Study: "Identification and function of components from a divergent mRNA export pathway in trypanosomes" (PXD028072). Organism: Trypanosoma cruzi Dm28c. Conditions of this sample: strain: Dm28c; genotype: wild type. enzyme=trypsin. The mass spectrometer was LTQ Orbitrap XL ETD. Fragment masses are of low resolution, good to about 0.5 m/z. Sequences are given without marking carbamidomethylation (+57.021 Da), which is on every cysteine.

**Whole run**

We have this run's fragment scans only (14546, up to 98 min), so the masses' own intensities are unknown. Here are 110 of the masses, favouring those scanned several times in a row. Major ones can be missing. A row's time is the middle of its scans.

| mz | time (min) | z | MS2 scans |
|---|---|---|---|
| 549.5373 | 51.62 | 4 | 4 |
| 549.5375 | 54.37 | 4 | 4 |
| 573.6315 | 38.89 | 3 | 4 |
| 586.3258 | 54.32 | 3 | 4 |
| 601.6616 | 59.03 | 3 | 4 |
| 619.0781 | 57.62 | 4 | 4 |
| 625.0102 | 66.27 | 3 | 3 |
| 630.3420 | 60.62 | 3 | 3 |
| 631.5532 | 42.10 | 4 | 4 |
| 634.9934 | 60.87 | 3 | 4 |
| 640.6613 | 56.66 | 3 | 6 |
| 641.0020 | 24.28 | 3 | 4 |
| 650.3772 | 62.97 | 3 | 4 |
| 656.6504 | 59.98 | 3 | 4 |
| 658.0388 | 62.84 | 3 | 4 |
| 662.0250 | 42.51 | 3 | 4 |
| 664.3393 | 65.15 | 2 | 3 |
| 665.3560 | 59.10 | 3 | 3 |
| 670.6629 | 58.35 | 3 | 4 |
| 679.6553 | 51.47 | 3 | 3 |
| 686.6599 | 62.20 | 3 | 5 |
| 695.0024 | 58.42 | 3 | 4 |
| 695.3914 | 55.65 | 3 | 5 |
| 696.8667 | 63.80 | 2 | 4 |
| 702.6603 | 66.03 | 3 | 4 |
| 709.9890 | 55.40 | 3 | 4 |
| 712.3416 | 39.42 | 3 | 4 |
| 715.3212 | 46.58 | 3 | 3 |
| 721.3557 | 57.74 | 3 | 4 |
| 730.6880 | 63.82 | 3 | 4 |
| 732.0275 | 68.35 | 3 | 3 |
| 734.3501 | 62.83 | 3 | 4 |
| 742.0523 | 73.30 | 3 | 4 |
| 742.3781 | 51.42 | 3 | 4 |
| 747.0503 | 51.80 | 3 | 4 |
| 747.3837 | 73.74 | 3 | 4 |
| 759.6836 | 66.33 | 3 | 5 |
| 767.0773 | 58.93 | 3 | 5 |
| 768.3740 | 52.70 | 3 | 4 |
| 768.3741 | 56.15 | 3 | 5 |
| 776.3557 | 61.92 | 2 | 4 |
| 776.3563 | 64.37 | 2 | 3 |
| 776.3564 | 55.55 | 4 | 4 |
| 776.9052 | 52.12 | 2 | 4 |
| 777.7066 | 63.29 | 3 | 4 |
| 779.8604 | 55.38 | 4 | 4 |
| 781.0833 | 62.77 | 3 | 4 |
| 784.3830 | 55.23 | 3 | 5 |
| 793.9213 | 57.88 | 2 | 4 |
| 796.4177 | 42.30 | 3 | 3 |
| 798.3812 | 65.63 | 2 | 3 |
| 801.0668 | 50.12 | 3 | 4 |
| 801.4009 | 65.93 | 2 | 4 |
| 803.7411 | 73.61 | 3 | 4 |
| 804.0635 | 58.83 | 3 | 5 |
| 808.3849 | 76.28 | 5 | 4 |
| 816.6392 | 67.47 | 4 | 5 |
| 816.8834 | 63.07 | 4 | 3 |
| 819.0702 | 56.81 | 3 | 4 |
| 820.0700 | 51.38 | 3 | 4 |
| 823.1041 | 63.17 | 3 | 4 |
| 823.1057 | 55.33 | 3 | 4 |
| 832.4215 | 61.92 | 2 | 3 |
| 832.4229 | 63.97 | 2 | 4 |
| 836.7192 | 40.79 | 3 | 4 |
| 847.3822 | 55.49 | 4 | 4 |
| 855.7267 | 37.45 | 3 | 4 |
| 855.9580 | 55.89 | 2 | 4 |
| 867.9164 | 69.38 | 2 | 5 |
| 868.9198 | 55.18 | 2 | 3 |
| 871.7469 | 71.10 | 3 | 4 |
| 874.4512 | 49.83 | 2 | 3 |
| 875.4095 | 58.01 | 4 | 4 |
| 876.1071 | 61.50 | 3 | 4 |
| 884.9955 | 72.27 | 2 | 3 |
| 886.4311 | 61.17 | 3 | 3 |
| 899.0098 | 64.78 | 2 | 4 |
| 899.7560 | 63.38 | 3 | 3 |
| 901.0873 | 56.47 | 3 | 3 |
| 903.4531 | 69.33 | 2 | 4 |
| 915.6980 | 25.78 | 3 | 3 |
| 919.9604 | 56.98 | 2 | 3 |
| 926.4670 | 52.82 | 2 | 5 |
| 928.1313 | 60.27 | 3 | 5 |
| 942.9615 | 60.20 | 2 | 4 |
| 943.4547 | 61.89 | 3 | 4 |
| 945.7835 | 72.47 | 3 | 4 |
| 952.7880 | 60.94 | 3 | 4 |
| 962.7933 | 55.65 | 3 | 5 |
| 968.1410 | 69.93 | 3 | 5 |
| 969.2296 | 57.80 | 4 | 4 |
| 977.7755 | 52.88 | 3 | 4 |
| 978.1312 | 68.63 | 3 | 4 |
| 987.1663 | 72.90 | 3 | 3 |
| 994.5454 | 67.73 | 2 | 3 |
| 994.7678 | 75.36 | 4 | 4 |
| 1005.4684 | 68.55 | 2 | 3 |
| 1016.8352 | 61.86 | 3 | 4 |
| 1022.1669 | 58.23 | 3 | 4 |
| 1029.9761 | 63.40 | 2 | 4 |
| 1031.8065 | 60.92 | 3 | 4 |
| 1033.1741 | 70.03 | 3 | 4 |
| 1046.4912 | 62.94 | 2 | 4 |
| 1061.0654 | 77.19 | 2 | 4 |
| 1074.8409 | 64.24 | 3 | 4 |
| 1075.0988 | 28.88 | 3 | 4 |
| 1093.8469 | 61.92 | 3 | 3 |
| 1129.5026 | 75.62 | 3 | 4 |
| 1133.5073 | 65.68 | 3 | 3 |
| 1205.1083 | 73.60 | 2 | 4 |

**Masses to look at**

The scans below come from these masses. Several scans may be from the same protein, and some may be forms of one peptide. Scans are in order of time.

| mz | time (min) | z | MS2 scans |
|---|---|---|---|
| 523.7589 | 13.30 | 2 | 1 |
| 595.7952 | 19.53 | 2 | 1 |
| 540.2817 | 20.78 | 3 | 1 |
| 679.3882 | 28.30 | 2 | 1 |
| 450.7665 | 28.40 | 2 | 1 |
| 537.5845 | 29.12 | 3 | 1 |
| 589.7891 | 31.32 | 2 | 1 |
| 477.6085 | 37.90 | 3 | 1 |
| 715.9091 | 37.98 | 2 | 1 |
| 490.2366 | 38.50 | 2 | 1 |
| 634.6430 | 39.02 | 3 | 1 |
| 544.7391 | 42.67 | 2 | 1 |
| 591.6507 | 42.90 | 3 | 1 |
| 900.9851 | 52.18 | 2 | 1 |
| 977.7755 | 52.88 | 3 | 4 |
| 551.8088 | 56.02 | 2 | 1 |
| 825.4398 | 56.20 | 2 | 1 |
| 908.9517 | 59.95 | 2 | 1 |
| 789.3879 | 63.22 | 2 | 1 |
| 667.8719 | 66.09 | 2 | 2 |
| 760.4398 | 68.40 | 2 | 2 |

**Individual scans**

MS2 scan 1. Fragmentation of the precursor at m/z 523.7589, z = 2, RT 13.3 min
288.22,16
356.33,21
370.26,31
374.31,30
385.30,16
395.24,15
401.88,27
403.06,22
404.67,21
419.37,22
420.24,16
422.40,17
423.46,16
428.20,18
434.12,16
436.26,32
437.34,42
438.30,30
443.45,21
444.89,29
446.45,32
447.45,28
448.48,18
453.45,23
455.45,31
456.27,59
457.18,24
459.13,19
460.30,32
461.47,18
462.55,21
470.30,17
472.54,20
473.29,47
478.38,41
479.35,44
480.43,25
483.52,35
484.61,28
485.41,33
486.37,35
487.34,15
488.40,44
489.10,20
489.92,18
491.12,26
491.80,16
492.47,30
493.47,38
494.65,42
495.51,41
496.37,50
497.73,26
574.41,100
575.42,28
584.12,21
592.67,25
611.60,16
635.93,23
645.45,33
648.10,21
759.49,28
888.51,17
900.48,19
Marked peaks:
ion	m/z
y3 +QVK	374.31
y5 +AE	574.41
y6 +A	645.45
y7 +N	759.49
y8 +E	888.51
y8(2+)	444.89
y9(2+) +S	488.40
b3 +ASE	288.22
b5 +NA	473.29
b9	900.48
y3-H2O	356.33
b4-NH3	385.30
y5 isotope	575.42
Candidate: ASENAAEQVK
Est. probability: 0.99
Other possibilities: none
Source protein: Succinate--CoA ligase [ADP-forming] subunit beta, mitochondrial (C4B63_57g98, A0A2V2V0C8)

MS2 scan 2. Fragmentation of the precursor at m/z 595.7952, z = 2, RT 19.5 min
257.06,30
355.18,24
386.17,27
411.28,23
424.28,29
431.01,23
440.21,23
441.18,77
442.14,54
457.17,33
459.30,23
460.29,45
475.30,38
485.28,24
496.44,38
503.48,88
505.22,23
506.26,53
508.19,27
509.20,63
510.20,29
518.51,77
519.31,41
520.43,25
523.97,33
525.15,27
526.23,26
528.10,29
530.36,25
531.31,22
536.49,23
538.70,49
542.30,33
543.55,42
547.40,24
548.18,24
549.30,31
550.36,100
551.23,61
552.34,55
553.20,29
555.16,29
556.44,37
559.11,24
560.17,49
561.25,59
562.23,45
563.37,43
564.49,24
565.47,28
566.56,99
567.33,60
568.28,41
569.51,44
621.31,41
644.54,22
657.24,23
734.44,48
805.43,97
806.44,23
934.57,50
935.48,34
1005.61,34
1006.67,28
Marked peaks:
ion	m/z
y4	506.26
y5 +D	621.31
y6 +L	734.44
y7 +A	805.43
y8 +E	934.57
y9 +A	1005.61
y9(2+)	503.48
b3 +NAA	257.06
b4 +E	386.17
b5 +A	457.17
b5-NH3	440.21
y7 isotope	806.44
y8 isotope	935.48
Candidate: NAAEALDCAKK
Est. probability: 0.99
Other possibilities: none
Source protein: Succinate--CoA ligase [ADP-forming] subunit beta, mitochondrial (C4B63_57g98, A0A2V2V0C8)

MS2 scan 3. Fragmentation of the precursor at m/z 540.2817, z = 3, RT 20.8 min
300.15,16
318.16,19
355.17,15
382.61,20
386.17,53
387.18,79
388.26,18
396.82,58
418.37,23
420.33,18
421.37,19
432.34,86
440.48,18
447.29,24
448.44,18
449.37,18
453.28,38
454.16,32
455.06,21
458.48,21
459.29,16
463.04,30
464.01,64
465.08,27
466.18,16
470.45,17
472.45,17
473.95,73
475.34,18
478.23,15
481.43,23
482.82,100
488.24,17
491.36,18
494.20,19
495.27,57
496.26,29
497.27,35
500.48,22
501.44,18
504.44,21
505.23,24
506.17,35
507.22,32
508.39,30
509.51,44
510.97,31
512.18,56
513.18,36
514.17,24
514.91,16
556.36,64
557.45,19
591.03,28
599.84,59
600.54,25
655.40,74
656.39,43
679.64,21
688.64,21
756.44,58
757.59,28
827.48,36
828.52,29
Marked peaks:
ion	m/z
y4	459.29
y5 +P	556.36
y6 +V	655.40
y7 +T	756.44
y8 +A	827.48
y11(2+) +PHH	599.84
b6(2+)	396.82
b7(2+) +A	432.34
b12(2+)	688.64
b3 or b11(3+)	421.37
y9(2+) or b8(2+)	482.82
y5 isotope	557.45
y7 isotope	757.59
Candidate: [Acetyl]-SYKPHHATVPTNPK
Est. probability: 0.98
Other possibilities: none
Source protein: Peptidyl-prolyl cis-trans isomerase (CYP A, Q9U664)

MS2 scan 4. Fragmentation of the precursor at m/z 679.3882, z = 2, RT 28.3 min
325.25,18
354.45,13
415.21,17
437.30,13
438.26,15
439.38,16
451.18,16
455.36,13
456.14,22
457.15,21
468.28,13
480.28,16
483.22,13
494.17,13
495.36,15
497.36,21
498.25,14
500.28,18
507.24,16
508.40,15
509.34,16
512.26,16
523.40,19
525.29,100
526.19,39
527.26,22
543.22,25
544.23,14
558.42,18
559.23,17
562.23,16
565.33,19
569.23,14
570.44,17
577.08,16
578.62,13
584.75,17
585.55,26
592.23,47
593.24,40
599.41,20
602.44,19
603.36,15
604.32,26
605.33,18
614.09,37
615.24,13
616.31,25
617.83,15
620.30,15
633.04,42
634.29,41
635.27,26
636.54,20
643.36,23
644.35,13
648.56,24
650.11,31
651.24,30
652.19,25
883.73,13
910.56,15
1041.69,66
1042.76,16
Marked peaks:
ion	m/z
y6	604.32
y10	1041.69
y11(2+) +K	585.55
b8	883.73
b12(2+)	614.09
b5-H2O	495.36
y10 isotope	1042.76
Candidate: TSKPVKIEASGQL
Est. probability: 0.90
Other possibilities: none
Source protein: Peptidyl-prolyl cis-trans isomerase (CYP A, Q9U664)

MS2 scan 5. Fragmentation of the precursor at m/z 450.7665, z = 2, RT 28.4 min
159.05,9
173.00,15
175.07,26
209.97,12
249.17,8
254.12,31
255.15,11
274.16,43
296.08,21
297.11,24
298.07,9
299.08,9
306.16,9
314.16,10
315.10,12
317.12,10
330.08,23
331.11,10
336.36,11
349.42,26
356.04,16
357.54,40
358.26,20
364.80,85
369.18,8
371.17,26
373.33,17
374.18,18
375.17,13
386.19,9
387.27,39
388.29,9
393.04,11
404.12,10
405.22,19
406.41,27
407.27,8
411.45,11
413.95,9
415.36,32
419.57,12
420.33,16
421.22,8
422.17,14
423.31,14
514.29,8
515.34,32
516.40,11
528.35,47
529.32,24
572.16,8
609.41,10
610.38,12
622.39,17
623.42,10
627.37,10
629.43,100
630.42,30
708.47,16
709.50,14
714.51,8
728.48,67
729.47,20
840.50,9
Marked peaks:
ion	m/z
y1 +R	175.07
y6	728.48
y6(2+)	364.80
y7(2+) +T	415.36
b2 +AT	173.00
b4 +TP	371.17
b7-H2O	708.47
y2 or b3	274.16
y5(2+) or b6(2+)	314.16
b6-H2O or y5-H2O	609.41
y5-NH3 or b6-NH3	610.38
y5 or b6	627.37
y6 isotope	729.47
Candidate: ATTPQKVR
Est. probability: 0.98
Other possibilities: none
Source protein: Stress-inducible protein STI1 (TCDM_08329, V5BCJ3)

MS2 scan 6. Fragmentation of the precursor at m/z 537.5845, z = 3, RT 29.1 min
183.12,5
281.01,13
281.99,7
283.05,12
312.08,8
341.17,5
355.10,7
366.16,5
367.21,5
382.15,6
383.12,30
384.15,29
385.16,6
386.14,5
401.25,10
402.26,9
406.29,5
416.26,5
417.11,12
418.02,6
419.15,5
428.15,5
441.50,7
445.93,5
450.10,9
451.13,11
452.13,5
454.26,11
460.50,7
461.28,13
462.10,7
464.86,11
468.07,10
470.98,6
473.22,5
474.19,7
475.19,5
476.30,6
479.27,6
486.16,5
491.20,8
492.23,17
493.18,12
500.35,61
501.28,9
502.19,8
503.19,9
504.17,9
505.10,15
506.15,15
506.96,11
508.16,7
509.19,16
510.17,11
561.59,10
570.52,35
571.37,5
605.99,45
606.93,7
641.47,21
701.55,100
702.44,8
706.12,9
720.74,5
Marked peaks:
ion	m/z
y4	504.17
y7(2+) +LGH	406.29
y10(2+) +QEA	570.52
y11(2+) +A	605.99
y13(2+) +EA	706.12
b4	401.25
y3-NH3	416.26
b2-H2O	183.12
b3-H2O	312.08
b4-H2O	383.12
b5-H2O	454.26
y5 or y12(2+)	641.47
Candidate: EAEAAQEALGHAEER
Est. probability: 0.99
Other possibilities: none
Source protein: BRCT domain-containing protein (TCDM_08492, V5BGQ7)

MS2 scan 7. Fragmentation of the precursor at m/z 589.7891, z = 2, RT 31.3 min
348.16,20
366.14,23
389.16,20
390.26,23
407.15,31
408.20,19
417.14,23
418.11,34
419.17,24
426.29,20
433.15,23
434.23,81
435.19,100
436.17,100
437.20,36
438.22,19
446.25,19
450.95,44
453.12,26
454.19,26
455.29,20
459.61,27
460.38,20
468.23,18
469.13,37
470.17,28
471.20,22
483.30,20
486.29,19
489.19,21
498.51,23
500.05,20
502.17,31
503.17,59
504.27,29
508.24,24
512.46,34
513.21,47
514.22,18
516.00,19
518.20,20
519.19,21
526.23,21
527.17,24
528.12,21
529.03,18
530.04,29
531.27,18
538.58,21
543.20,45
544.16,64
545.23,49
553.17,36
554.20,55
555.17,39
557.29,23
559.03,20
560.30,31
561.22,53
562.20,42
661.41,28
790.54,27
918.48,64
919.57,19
Marked peaks:
ion	m/z
y4	434.23
y6 +NI	661.41
y7 +E	790.54
y8 +Q	918.48
b3 +MEQ	389.16
b4 +E	518.20
b4-H2O	500.05
y8 isotope	919.57
Candidate: MEQENISLSK
Est. probability: 0.90
Other possibilities: none
Source protein: BRCT domain-containing protein (TCDM_08492, V5BGQ7)

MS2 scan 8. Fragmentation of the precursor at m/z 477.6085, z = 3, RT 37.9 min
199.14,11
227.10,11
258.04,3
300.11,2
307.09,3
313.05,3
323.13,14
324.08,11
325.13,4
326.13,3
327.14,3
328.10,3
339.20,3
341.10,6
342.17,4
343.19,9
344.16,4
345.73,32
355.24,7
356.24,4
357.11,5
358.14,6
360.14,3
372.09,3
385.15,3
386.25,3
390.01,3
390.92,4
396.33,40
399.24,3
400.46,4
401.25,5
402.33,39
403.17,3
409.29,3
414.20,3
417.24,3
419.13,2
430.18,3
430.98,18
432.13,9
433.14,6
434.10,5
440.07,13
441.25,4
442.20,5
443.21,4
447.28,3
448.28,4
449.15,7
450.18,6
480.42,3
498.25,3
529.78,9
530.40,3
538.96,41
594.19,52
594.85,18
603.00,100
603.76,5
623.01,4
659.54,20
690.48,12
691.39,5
Marked peaks:
ion	m/z
y3 +PAR	343.19
y6 +PLH	690.48
y6(2+)	345.73
y8(2+) +GL	430.98
y10(2+) +ES	538.96
y11(2+) +Q	603.00
y12(2+) +L	659.54
y12(3+)	440.07
b2 +IL	227.10
b3 +Q	355.24
y10-H2O(2+)	529.78
a2	199.14
y7(2+) or y11(3+)	402.33
y6 isotope	691.39
Candidate: ILQESGLPLHPAR
Est. probability: 0.99
Other possibilities: none
Source protein: Succinate--CoA ligase [ADP-forming] subunit beta, mitochondrial (C4B63_57g98, A0A2V2V0C8)

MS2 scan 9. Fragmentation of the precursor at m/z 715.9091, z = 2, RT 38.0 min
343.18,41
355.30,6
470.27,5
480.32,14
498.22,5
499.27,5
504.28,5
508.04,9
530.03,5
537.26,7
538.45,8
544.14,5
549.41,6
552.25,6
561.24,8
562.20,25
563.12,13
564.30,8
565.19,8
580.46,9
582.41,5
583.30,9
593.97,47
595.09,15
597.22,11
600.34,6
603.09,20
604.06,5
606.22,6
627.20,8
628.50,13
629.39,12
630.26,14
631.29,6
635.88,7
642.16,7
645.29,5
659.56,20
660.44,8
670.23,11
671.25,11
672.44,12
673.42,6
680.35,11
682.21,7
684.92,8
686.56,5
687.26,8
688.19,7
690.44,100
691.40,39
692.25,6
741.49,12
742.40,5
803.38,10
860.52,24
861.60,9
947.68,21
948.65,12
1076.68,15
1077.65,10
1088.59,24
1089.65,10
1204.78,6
The same neutral mass as scan 8, in a different charge state and at about the same time. Recurring here: that scan's b3, y3, y6, y11(2+) and y12(2+).
Marked peaks:
ion	m/z
y3 +PAR	343.18
y4 +H	480.32
y6 +PL	690.44
y7 +L	803.38
y8 +G	860.52
y9 +S	947.68
y10 +E	1076.68
y11 +Q	1204.78
y11(2+)	603.09
y12(2+) +L	659.56
b3 +ILQ	355.30
b6 +ESG	628.50
b7 +L	741.49
b10 +PLH	1088.59
a6	600.34
y6 isotope	691.40
b7 isotope	742.40
y8 isotope	861.60
y9 isotope	948.65
y10 isotope	1077.65
b10 isotope	1089.65
Candidate: ILQESGLPLHPAR
Est. probability: 0.99
Other possibilities: none
Source protein: Succinate--CoA ligase [ADP-forming] subunit beta, mitochondrial (C4B63_57g98, A0A2V2V0C8)

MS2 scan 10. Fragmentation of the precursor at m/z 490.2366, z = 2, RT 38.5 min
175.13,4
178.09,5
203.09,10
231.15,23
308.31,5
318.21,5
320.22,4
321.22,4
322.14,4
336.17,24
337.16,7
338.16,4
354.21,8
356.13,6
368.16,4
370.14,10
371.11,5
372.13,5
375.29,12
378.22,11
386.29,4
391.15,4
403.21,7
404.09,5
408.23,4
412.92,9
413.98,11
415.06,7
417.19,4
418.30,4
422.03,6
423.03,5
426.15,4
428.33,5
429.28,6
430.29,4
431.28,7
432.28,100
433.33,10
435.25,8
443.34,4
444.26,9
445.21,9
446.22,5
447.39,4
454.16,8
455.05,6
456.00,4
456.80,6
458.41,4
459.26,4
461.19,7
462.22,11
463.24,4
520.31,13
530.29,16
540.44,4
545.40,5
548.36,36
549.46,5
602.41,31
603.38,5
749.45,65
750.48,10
Marked peaks:
ion	m/z
y1 +R	175.13
y3 +PC	432.28
y4 +I	545.40
y5 +G	602.41
y6 +F	749.45
y6(2+)	375.29
b2 +TE	231.15
b3 +F	378.22
b4 +G	435.25
b5 +I	548.36
y2-NH3	318.21
b4-H2O	417.19
b5-H2O	530.29
a2	203.09
a5	520.31
y3 isotope	433.33
b5 isotope	549.46
y5 isotope	603.38
y6 isotope	750.48
Candidate: TEFGIPCR
Est. probability: 0.99
Other possibilities: none
Source protein: Succinate--CoA ligase [ADP-forming] subunit beta, mitochondrial (C4B63_57g98, A0A2V2V0C8)

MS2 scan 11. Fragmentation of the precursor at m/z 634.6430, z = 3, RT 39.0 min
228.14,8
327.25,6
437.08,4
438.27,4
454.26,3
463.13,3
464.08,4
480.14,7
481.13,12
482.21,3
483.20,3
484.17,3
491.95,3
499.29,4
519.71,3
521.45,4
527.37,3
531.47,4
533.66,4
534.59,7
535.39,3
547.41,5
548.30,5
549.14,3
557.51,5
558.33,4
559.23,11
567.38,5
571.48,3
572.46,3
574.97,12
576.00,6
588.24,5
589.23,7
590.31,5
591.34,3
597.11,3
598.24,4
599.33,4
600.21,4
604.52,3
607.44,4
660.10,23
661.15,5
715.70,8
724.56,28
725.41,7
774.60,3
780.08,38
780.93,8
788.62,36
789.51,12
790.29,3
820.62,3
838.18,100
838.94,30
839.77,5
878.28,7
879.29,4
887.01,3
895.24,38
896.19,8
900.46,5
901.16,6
Marked peaks:
ion	m/z
y10(2+)	574.97
y12(2+) +GI	660.10
y13(2+) +E	724.56
y14(2+) +Q	788.62
y15(2+) +V	838.18
y15(3+)	559.23
y16(2+) +N	895.24
b2 +IN	228.14
b3 +V	327.25
b9-H2O(2+) or b9-NH3(2+)	481.13
Candidate: INVQEGISHDNCVAFAK
Est. probability: 0.99
Other possibilities: none
Source protein: Succinate--CoA ligase [ADP-forming] subunit beta, mitochondrial (C4B63_57g98, A0A2V2V0C8)

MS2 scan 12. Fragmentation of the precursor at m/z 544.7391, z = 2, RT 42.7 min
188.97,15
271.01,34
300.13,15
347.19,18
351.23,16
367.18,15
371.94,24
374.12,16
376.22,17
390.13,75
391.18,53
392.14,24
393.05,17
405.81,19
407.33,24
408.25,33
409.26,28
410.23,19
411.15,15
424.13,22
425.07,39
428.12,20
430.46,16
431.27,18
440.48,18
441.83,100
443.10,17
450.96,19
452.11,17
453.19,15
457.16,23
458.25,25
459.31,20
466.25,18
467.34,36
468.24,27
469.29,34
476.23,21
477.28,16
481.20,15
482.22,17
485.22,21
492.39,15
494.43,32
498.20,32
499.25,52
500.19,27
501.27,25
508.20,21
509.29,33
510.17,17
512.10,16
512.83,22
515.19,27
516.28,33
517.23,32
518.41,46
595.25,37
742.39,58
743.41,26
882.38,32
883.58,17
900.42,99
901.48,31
Marked peaks:
ion	m/z
y3 +GFK	351.23
y4 +D	466.25
y5 +E	595.25
y6 +F	742.39
y6(2+)	371.94
y8 +GT	900.42
y8(2+)	450.96
y9(2+) +M	516.28
b2 +GM	188.97
b4 +GT	347.19
b5-H2O	476.23
y6 isotope	743.41
y8 isotope	901.48
Candidate: GMGTFEDGFK
Est. probability: 0.99
Other possibilities: none
Source protein: Succinate--CoA ligase [ADP-forming] subunit beta, mitochondrial (C4B63_57g98, A0A2V2V0C8)

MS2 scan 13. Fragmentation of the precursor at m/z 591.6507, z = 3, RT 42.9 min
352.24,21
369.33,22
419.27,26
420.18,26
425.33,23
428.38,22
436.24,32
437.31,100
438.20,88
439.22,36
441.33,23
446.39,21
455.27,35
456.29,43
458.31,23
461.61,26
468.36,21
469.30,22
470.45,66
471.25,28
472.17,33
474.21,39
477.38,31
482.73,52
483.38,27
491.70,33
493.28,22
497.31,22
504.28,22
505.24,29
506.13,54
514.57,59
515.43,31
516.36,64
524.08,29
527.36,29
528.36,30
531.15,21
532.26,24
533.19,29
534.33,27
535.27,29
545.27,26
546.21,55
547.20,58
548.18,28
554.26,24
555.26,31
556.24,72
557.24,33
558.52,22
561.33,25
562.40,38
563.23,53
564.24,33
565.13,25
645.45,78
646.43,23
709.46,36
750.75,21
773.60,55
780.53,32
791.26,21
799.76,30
Marked peaks:
ion	m/z
y4	516.36
y5 +E	645.45
y6 +Q	773.60
y9(2+) +ATT	524.08
b13(2+)	750.75
y3-H2O	369.33
b4-H2O	468.36
b4-NH3	469.30
y5 isotope	646.43
Candidate: ELKDQLATTQEELVR
Est. probability: 0.99
Other possibilities: none
Source protein: BRCT domain-containing protein (TCDM_08492, V5BGQ7)

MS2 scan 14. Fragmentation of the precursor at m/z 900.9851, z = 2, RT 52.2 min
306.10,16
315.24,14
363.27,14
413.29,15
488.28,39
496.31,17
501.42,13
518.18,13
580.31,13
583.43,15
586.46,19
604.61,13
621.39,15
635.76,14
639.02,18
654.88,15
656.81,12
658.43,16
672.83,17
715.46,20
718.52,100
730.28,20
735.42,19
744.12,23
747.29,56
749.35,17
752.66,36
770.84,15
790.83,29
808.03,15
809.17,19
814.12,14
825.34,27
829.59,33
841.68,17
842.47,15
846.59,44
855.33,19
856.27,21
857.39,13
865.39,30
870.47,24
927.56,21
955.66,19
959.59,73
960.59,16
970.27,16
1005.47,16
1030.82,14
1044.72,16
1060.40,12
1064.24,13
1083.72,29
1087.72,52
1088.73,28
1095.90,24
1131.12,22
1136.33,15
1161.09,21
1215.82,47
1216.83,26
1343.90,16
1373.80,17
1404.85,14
Marked peaks:
ion	m/z
y4	488.28
y6 +TE	718.52
y7 +Q	846.59
y8 +L	959.59
y9 +Q	1087.72
y10 +Q	1215.82
y11 +Q	1343.90
y12(2+) +C	752.66
y13(2+) +L	809.17
b5	586.46
b8 +QQL	955.66
b9 +Q	1083.72
y7-NH3	829.59
a8	927.56
y8 isotope	960.59
y9 isotope	1088.73
y10 isotope	1216.83
Candidate: LALCQQQLQTESLLR
Est. probability: 0.99
Other possibilities: none
Source protein: BRCT domain-containing protein (TCDM_08492, V5BGQ7)

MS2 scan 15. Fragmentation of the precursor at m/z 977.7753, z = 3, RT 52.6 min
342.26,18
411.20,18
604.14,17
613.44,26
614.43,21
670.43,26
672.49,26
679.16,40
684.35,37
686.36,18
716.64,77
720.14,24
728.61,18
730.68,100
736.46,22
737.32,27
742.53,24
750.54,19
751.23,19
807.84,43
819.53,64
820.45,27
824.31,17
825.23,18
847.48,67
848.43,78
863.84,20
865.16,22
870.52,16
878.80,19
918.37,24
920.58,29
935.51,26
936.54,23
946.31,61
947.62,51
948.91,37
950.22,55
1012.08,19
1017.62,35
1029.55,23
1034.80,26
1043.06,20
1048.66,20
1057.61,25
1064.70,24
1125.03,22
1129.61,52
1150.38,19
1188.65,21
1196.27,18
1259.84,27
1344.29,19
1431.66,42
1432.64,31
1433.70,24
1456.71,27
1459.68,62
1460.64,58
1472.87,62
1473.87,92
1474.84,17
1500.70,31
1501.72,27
Marked peaks: none
Candidate: no peptide assigned

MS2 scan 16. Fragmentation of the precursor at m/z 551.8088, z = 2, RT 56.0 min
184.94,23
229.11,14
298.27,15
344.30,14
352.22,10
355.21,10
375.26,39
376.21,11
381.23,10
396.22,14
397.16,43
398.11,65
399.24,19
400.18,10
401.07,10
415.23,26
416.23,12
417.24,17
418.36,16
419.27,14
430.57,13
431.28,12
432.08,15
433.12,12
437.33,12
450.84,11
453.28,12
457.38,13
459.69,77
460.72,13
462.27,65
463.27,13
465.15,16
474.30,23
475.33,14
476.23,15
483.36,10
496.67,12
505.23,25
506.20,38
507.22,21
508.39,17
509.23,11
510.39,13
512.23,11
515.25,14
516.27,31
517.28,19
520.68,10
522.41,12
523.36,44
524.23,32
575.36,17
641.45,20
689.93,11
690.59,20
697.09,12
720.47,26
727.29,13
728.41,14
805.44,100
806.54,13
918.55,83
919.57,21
Marked peaks:
ion	m/z
y3 +SLR	375.26
y4 +S	462.27
y5 +L	575.36
y7 +DD	805.44
y8 +I	918.55
y8(2+)	459.69
y9(2+) +L	516.27
b3 +ALI	298.27
b6 +DDL	641.45
b7 +S	728.41
y3 isotope	376.21
y4 isotope	463.27
y7 isotope	806.54
y8 isotope	919.57
Candidate: ALIDDLSSLR
Est. probability: 0.99
Other possibilities: none
Source protein: BRCT domain-containing protein (TCDM_08492, V5BGQ7)

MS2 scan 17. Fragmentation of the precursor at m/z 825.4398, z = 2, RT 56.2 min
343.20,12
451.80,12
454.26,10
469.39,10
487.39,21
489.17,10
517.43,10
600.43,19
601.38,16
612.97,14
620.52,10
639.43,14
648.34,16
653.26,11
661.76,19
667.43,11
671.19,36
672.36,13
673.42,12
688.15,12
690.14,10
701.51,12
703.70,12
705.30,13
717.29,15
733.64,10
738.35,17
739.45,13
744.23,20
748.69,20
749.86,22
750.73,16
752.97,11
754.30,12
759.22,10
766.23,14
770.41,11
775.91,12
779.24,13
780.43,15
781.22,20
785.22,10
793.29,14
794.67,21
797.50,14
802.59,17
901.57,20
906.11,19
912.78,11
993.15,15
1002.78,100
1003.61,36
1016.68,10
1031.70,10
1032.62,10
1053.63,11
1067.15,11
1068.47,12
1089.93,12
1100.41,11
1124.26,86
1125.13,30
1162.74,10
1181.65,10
Marked peaks:
ion	m/z
y4	487.39
y5 +I	600.43
y6 +T	701.51
y7 +T	802.59
y8 +V	901.57
y9 +T	1002.78
b11	1162.74
y4-H2O	469.39
y9 isotope	1003.61
Candidate: TSEELSTVTTILAQR selected as M+1
Est. probability: 0.99
Other possibilities: none
Source protein: BRCT domain-containing protein (TCDM_08492, V5BGQ7)

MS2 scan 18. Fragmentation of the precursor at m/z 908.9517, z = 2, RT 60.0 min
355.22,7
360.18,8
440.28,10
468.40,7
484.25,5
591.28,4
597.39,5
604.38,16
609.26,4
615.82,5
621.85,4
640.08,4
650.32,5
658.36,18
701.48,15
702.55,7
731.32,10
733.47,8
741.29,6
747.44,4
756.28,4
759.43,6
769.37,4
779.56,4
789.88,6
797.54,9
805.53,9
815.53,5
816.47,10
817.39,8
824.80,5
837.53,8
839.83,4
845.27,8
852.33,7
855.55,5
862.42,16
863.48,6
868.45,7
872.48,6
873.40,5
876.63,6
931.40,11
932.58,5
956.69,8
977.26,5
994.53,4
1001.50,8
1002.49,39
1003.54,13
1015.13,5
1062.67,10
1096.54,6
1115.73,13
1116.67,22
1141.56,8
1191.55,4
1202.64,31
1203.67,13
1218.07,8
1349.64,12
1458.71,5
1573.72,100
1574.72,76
Marked peaks:
ion	m/z
y6	701.48
y7 +D	816.47
y8 +D	931.40
y9 +A	1002.49
y10 +L	1115.73
y11 +S	1202.64
y12 +F	1349.64
b3 +[Gln->pyro-Glu]-QKD	355.22
b4 +I	468.40
b7 +FSL	815.53
b9 +AD	1001.50
b10 +D	1116.67
b13 +TQI	1458.71
b14 +D	1573.72
b5-H2O	597.39
b7-H2O	797.54
b8-H2O	868.45
a4	440.28
y8 isotope	932.58
y9 isotope	1003.54
y11 isotope	1203.67
b14 isotope	1574.72
Candidate: [Gln->pyro-Glu]-QKDIFSLADDTQIDPK
Est. probability: 0.99
Other possibilities: none
Source protein: Succinate--CoA ligase [ADP-forming] subunit beta, mitochondrial (C4B63_57g98, A0A2V2V0C8)

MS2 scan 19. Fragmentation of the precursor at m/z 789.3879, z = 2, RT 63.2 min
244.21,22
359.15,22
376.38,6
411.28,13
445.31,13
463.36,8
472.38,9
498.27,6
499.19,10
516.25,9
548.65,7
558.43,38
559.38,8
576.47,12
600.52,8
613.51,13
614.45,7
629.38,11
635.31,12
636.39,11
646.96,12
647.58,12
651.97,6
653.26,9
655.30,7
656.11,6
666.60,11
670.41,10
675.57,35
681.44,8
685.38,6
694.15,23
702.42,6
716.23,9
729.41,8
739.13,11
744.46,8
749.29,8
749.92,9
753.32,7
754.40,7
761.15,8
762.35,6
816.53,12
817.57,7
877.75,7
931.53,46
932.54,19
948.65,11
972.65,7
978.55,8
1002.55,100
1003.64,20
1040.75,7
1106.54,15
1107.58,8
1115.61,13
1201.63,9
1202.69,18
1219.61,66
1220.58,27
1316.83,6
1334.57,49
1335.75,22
Relative to scan 18, the neutral mass is about 239.13 Da lighter. Recurring here: that scan's y7, y8, y9, y10 and y11. Moved by the same mass: that scan's b7 to 576.47 (b5 here), b13 to 1219.61 (b11 here), b14 to 1334.57 (b12 here).
Marked peaks:
ion	m/z
y2 +PK	244.21
y3 +D	359.15
y4 +I	472.38
y5 +Q	600.52
y7 +DT	816.53
y8 +D	931.53
y9 +A	1002.55
y10 +L	1115.61
y11 +S	1202.69
y12(2+) +F	675.57
b3 +DIF	376.38
b4 +S	463.36
b5 +L	576.47
b6 +A	647.58
b9 +DDT	978.55
b10 +Q	1106.54
b11 +I	1219.61
b12 +D	1334.57
y12-H2O(2+)	666.60
b4-H2O	445.31
b6-H2O	629.38
b7-H2O	744.46
b11-H2O	1201.63
b12-H2O	1316.83
y10(2+) or b5-H2O	558.43
y7 isotope	817.57
y8 isotope	932.54
y9 isotope	1003.64
b10 isotope	1107.58
b11 isotope	1220.58
b12 isotope	1335.75
Candidate: DIFSLADDTQIDPK
Est. probability: 0.99
Other possibilities: none
Source protein: Succinate--CoA ligase [ADP-forming] subunit beta, mitochondrial (C4B63_57g98, A0A2V2V0C8)

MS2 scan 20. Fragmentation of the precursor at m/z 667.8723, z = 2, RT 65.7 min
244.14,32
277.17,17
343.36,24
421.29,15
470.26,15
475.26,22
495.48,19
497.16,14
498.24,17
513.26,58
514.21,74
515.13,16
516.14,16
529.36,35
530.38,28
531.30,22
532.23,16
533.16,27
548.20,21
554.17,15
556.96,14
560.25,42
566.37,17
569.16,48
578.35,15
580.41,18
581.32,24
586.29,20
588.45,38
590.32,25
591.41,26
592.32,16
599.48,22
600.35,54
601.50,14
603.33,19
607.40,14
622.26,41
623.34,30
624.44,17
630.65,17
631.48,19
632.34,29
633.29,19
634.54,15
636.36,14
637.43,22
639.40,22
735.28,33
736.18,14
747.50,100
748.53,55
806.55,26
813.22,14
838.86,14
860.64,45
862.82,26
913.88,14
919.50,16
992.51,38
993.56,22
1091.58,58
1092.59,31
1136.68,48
Marked peaks:
ion	m/z
y2 +PK	244.14
y3 +V	343.36
y5 +DA	529.36
y6 +A	600.35
y7 +F	747.50
y8 +L	860.64
y9(2+) +E	495.48
y10 +F	1136.68
y10(2+)	569.16
b4	475.26
b5 +L	588.45
b7 +FA	806.55
b9 +DA	992.51
b10 +V	1091.58
y6 isotope	601.50
y7 isotope	748.53
b9 isotope	993.56
b10 isotope	1092.59
Candidate: VVFELFADAVPK
Est. probability: 0.99
Other possibilities: none
Source protein: Peptidyl-prolyl cis-trans isomerase (CYP A, Q9U664)

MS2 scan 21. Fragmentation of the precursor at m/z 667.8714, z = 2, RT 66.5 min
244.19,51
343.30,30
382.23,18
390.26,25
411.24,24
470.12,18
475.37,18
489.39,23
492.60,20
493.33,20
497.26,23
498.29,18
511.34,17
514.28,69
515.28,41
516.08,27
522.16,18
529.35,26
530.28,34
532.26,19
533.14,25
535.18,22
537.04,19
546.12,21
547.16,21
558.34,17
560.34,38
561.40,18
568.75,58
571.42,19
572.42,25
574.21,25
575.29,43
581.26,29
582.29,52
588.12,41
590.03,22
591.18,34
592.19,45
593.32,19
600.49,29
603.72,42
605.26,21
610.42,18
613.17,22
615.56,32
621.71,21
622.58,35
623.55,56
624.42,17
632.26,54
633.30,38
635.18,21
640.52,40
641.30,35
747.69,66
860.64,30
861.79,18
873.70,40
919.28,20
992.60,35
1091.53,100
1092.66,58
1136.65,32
Same precursor as scan 20. The peaks in common include that scan's y2, y3, y5, y6, y7, y8, y10 and y10(2+).
Marked peaks:
ion	m/z
y2 +PK	244.19
y3 +V	343.30
y5 +DA	529.35
y6 +A	600.49
y7 +F	747.69
y8 +L	860.64
y10 +FE	1136.65
y10(2+)	568.75
b4	475.37
b9	992.60
b10 +V	1091.53
y5-H2O	511.34
y8 isotope	861.79
b10 isotope	1092.66
Candidate: VVFELFADAVPK
Est. probability: 0.99
Other possibilities: none
Source protein: Peptidyl-prolyl cis-trans isomerase (CYP A, Q9U664)

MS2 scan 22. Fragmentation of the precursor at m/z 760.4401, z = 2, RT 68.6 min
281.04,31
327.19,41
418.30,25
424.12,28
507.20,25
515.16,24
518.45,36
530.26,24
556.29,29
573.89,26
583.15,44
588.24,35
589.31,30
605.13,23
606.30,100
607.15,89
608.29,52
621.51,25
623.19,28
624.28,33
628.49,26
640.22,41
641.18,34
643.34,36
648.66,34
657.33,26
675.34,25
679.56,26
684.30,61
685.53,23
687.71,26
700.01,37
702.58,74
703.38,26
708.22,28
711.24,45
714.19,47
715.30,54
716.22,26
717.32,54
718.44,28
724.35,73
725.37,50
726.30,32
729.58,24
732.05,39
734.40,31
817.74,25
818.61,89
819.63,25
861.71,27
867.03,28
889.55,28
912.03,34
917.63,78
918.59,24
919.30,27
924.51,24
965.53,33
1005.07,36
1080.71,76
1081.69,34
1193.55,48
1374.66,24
Marked peaks:
ion	m/z
y4	418.30
y6 +AV	588.24
y7 +E	717.32
y8 +T	818.61
y9 +V	917.63
y10 +Y	1080.71
y11 +L	1193.55
y13(2+) +NL	711.24
b3 +VNL	327.19
b6 +LYV	702.58
y7 isotope	718.44
y8 isotope	819.63
y9 isotope	918.59
y10 isotope	1081.69
Candidate: VNLLYVTEAVTGIK
Est. probability: 0.99
Other possibilities: none
Source protein: Succinate--CoA ligase [ADP-forming] subunit beta, mitochondrial (C4B63_57g98, A0A2V2V0C8)

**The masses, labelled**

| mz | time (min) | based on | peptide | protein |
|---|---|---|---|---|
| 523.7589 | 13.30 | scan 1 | ASENAAEQVK | Succinate--CoA ligase [ADP-forming] subunit beta, mitochondrial (A0A2V2V0C8) |
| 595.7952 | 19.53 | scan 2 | NAAEALDCAKK | Succinate--CoA ligase [ADP-forming] subunit beta, mitochondrial (A0A2V2V0C8) |
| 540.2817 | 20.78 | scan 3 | [Acetyl]-SYKPHHATVPTNPK | CYP A |
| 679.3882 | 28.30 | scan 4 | TSKPVKIEASGQL | CYP A |
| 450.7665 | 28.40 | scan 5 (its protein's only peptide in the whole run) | ATTPQKVR | Stress-inducible protein STI1 (V5BCJ3) (rests on one peptide) |
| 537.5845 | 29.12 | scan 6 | EAEAAQEALGHAEER | BRCT domain-containing protein (V5BGQ7) |
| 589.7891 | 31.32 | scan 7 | MEQENISLSK | BRCT domain-containing protein (V5BGQ7) |
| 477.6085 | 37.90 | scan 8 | ILQESGLPLHPAR | Succinate--CoA ligase [ADP-forming] subunit beta, mitochondrial (A0A2V2V0C8) |
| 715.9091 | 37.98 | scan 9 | ILQESGLPLHPAR | Succinate--CoA ligase [ADP-forming] subunit beta, mitochondrial (A0A2V2V0C8) |
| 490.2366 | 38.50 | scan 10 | TEFGIPCR | Succinate--CoA ligase [ADP-forming] subunit beta, mitochondrial (A0A2V2V0C8) |
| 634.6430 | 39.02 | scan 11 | INVQEGISHDNCVAFAK | Succinate--CoA ligase [ADP-forming] subunit beta, mitochondrial (A0A2V2V0C8) |
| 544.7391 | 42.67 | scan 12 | GMGTFEDGFK | Succinate--CoA ligase [ADP-forming] subunit beta, mitochondrial (A0A2V2V0C8) |
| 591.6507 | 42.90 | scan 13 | ELKDQLATTQEELVR | BRCT domain-containing protein (V5BGQ7) |
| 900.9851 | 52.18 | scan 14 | LALCQQQLQTESLLR | BRCT domain-containing protein (V5BGQ7) |
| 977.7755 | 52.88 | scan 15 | unknown | - |
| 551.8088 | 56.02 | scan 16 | ALIDDLSSLR | BRCT domain-containing protein (V5BGQ7) |
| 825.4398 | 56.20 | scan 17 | TSEELSTVTTILAQR selected as M+1 | BRCT domain-containing protein (V5BGQ7) |
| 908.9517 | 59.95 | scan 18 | [Gln->pyro-Glu]-QKDIFSLADDTQIDPK | Succinate--CoA ligase [ADP-forming] subunit beta, mitochondrial (A0A2V2V0C8) |
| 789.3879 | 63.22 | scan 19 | DIFSLADDTQIDPK | Succinate--CoA ligase [ADP-forming] subunit beta, mitochondrial (A0A2V2V0C8) |
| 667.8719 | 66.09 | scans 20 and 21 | VVFELFADAVPK | CYP A |
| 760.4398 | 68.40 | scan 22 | VNLLYVTEAVTGIK | Succinate--CoA ligase [ADP-forming] subunit beta, mitochondrial (A0A2V2V0C8) |

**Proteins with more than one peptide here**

- Scans 1, 2, 8, 9, 10, 11, 12, 18, 19 and 22: 9 peptides of Succinate--CoA ligase [ADP-forming] subunit beta, mitochondrial (C4B63_57g98, A0A2V2V0C8). These scans cover residues 39-46, 75-84, 92-102, 120-133, 177-193, 201-210, 254-269 and 389-401 of its 418 residues.
- Scans 3, 4, 20 and 21: 3 peptides of Peptidyl-prolyl cis-trans isomerase (CYP A, Q9U664). These scans cover residues 2-15, 30-41 and 165-177 of its 177 residues.
- Scans 6, 7, 13, 14, 16 and 17: 6 peptides of BRCT domain-containing protein (TCDM_08492, V5BGQ7). These scans cover residues 330-339, 369-383, 406-420, 441-465 and 486-500 of its 808 residues.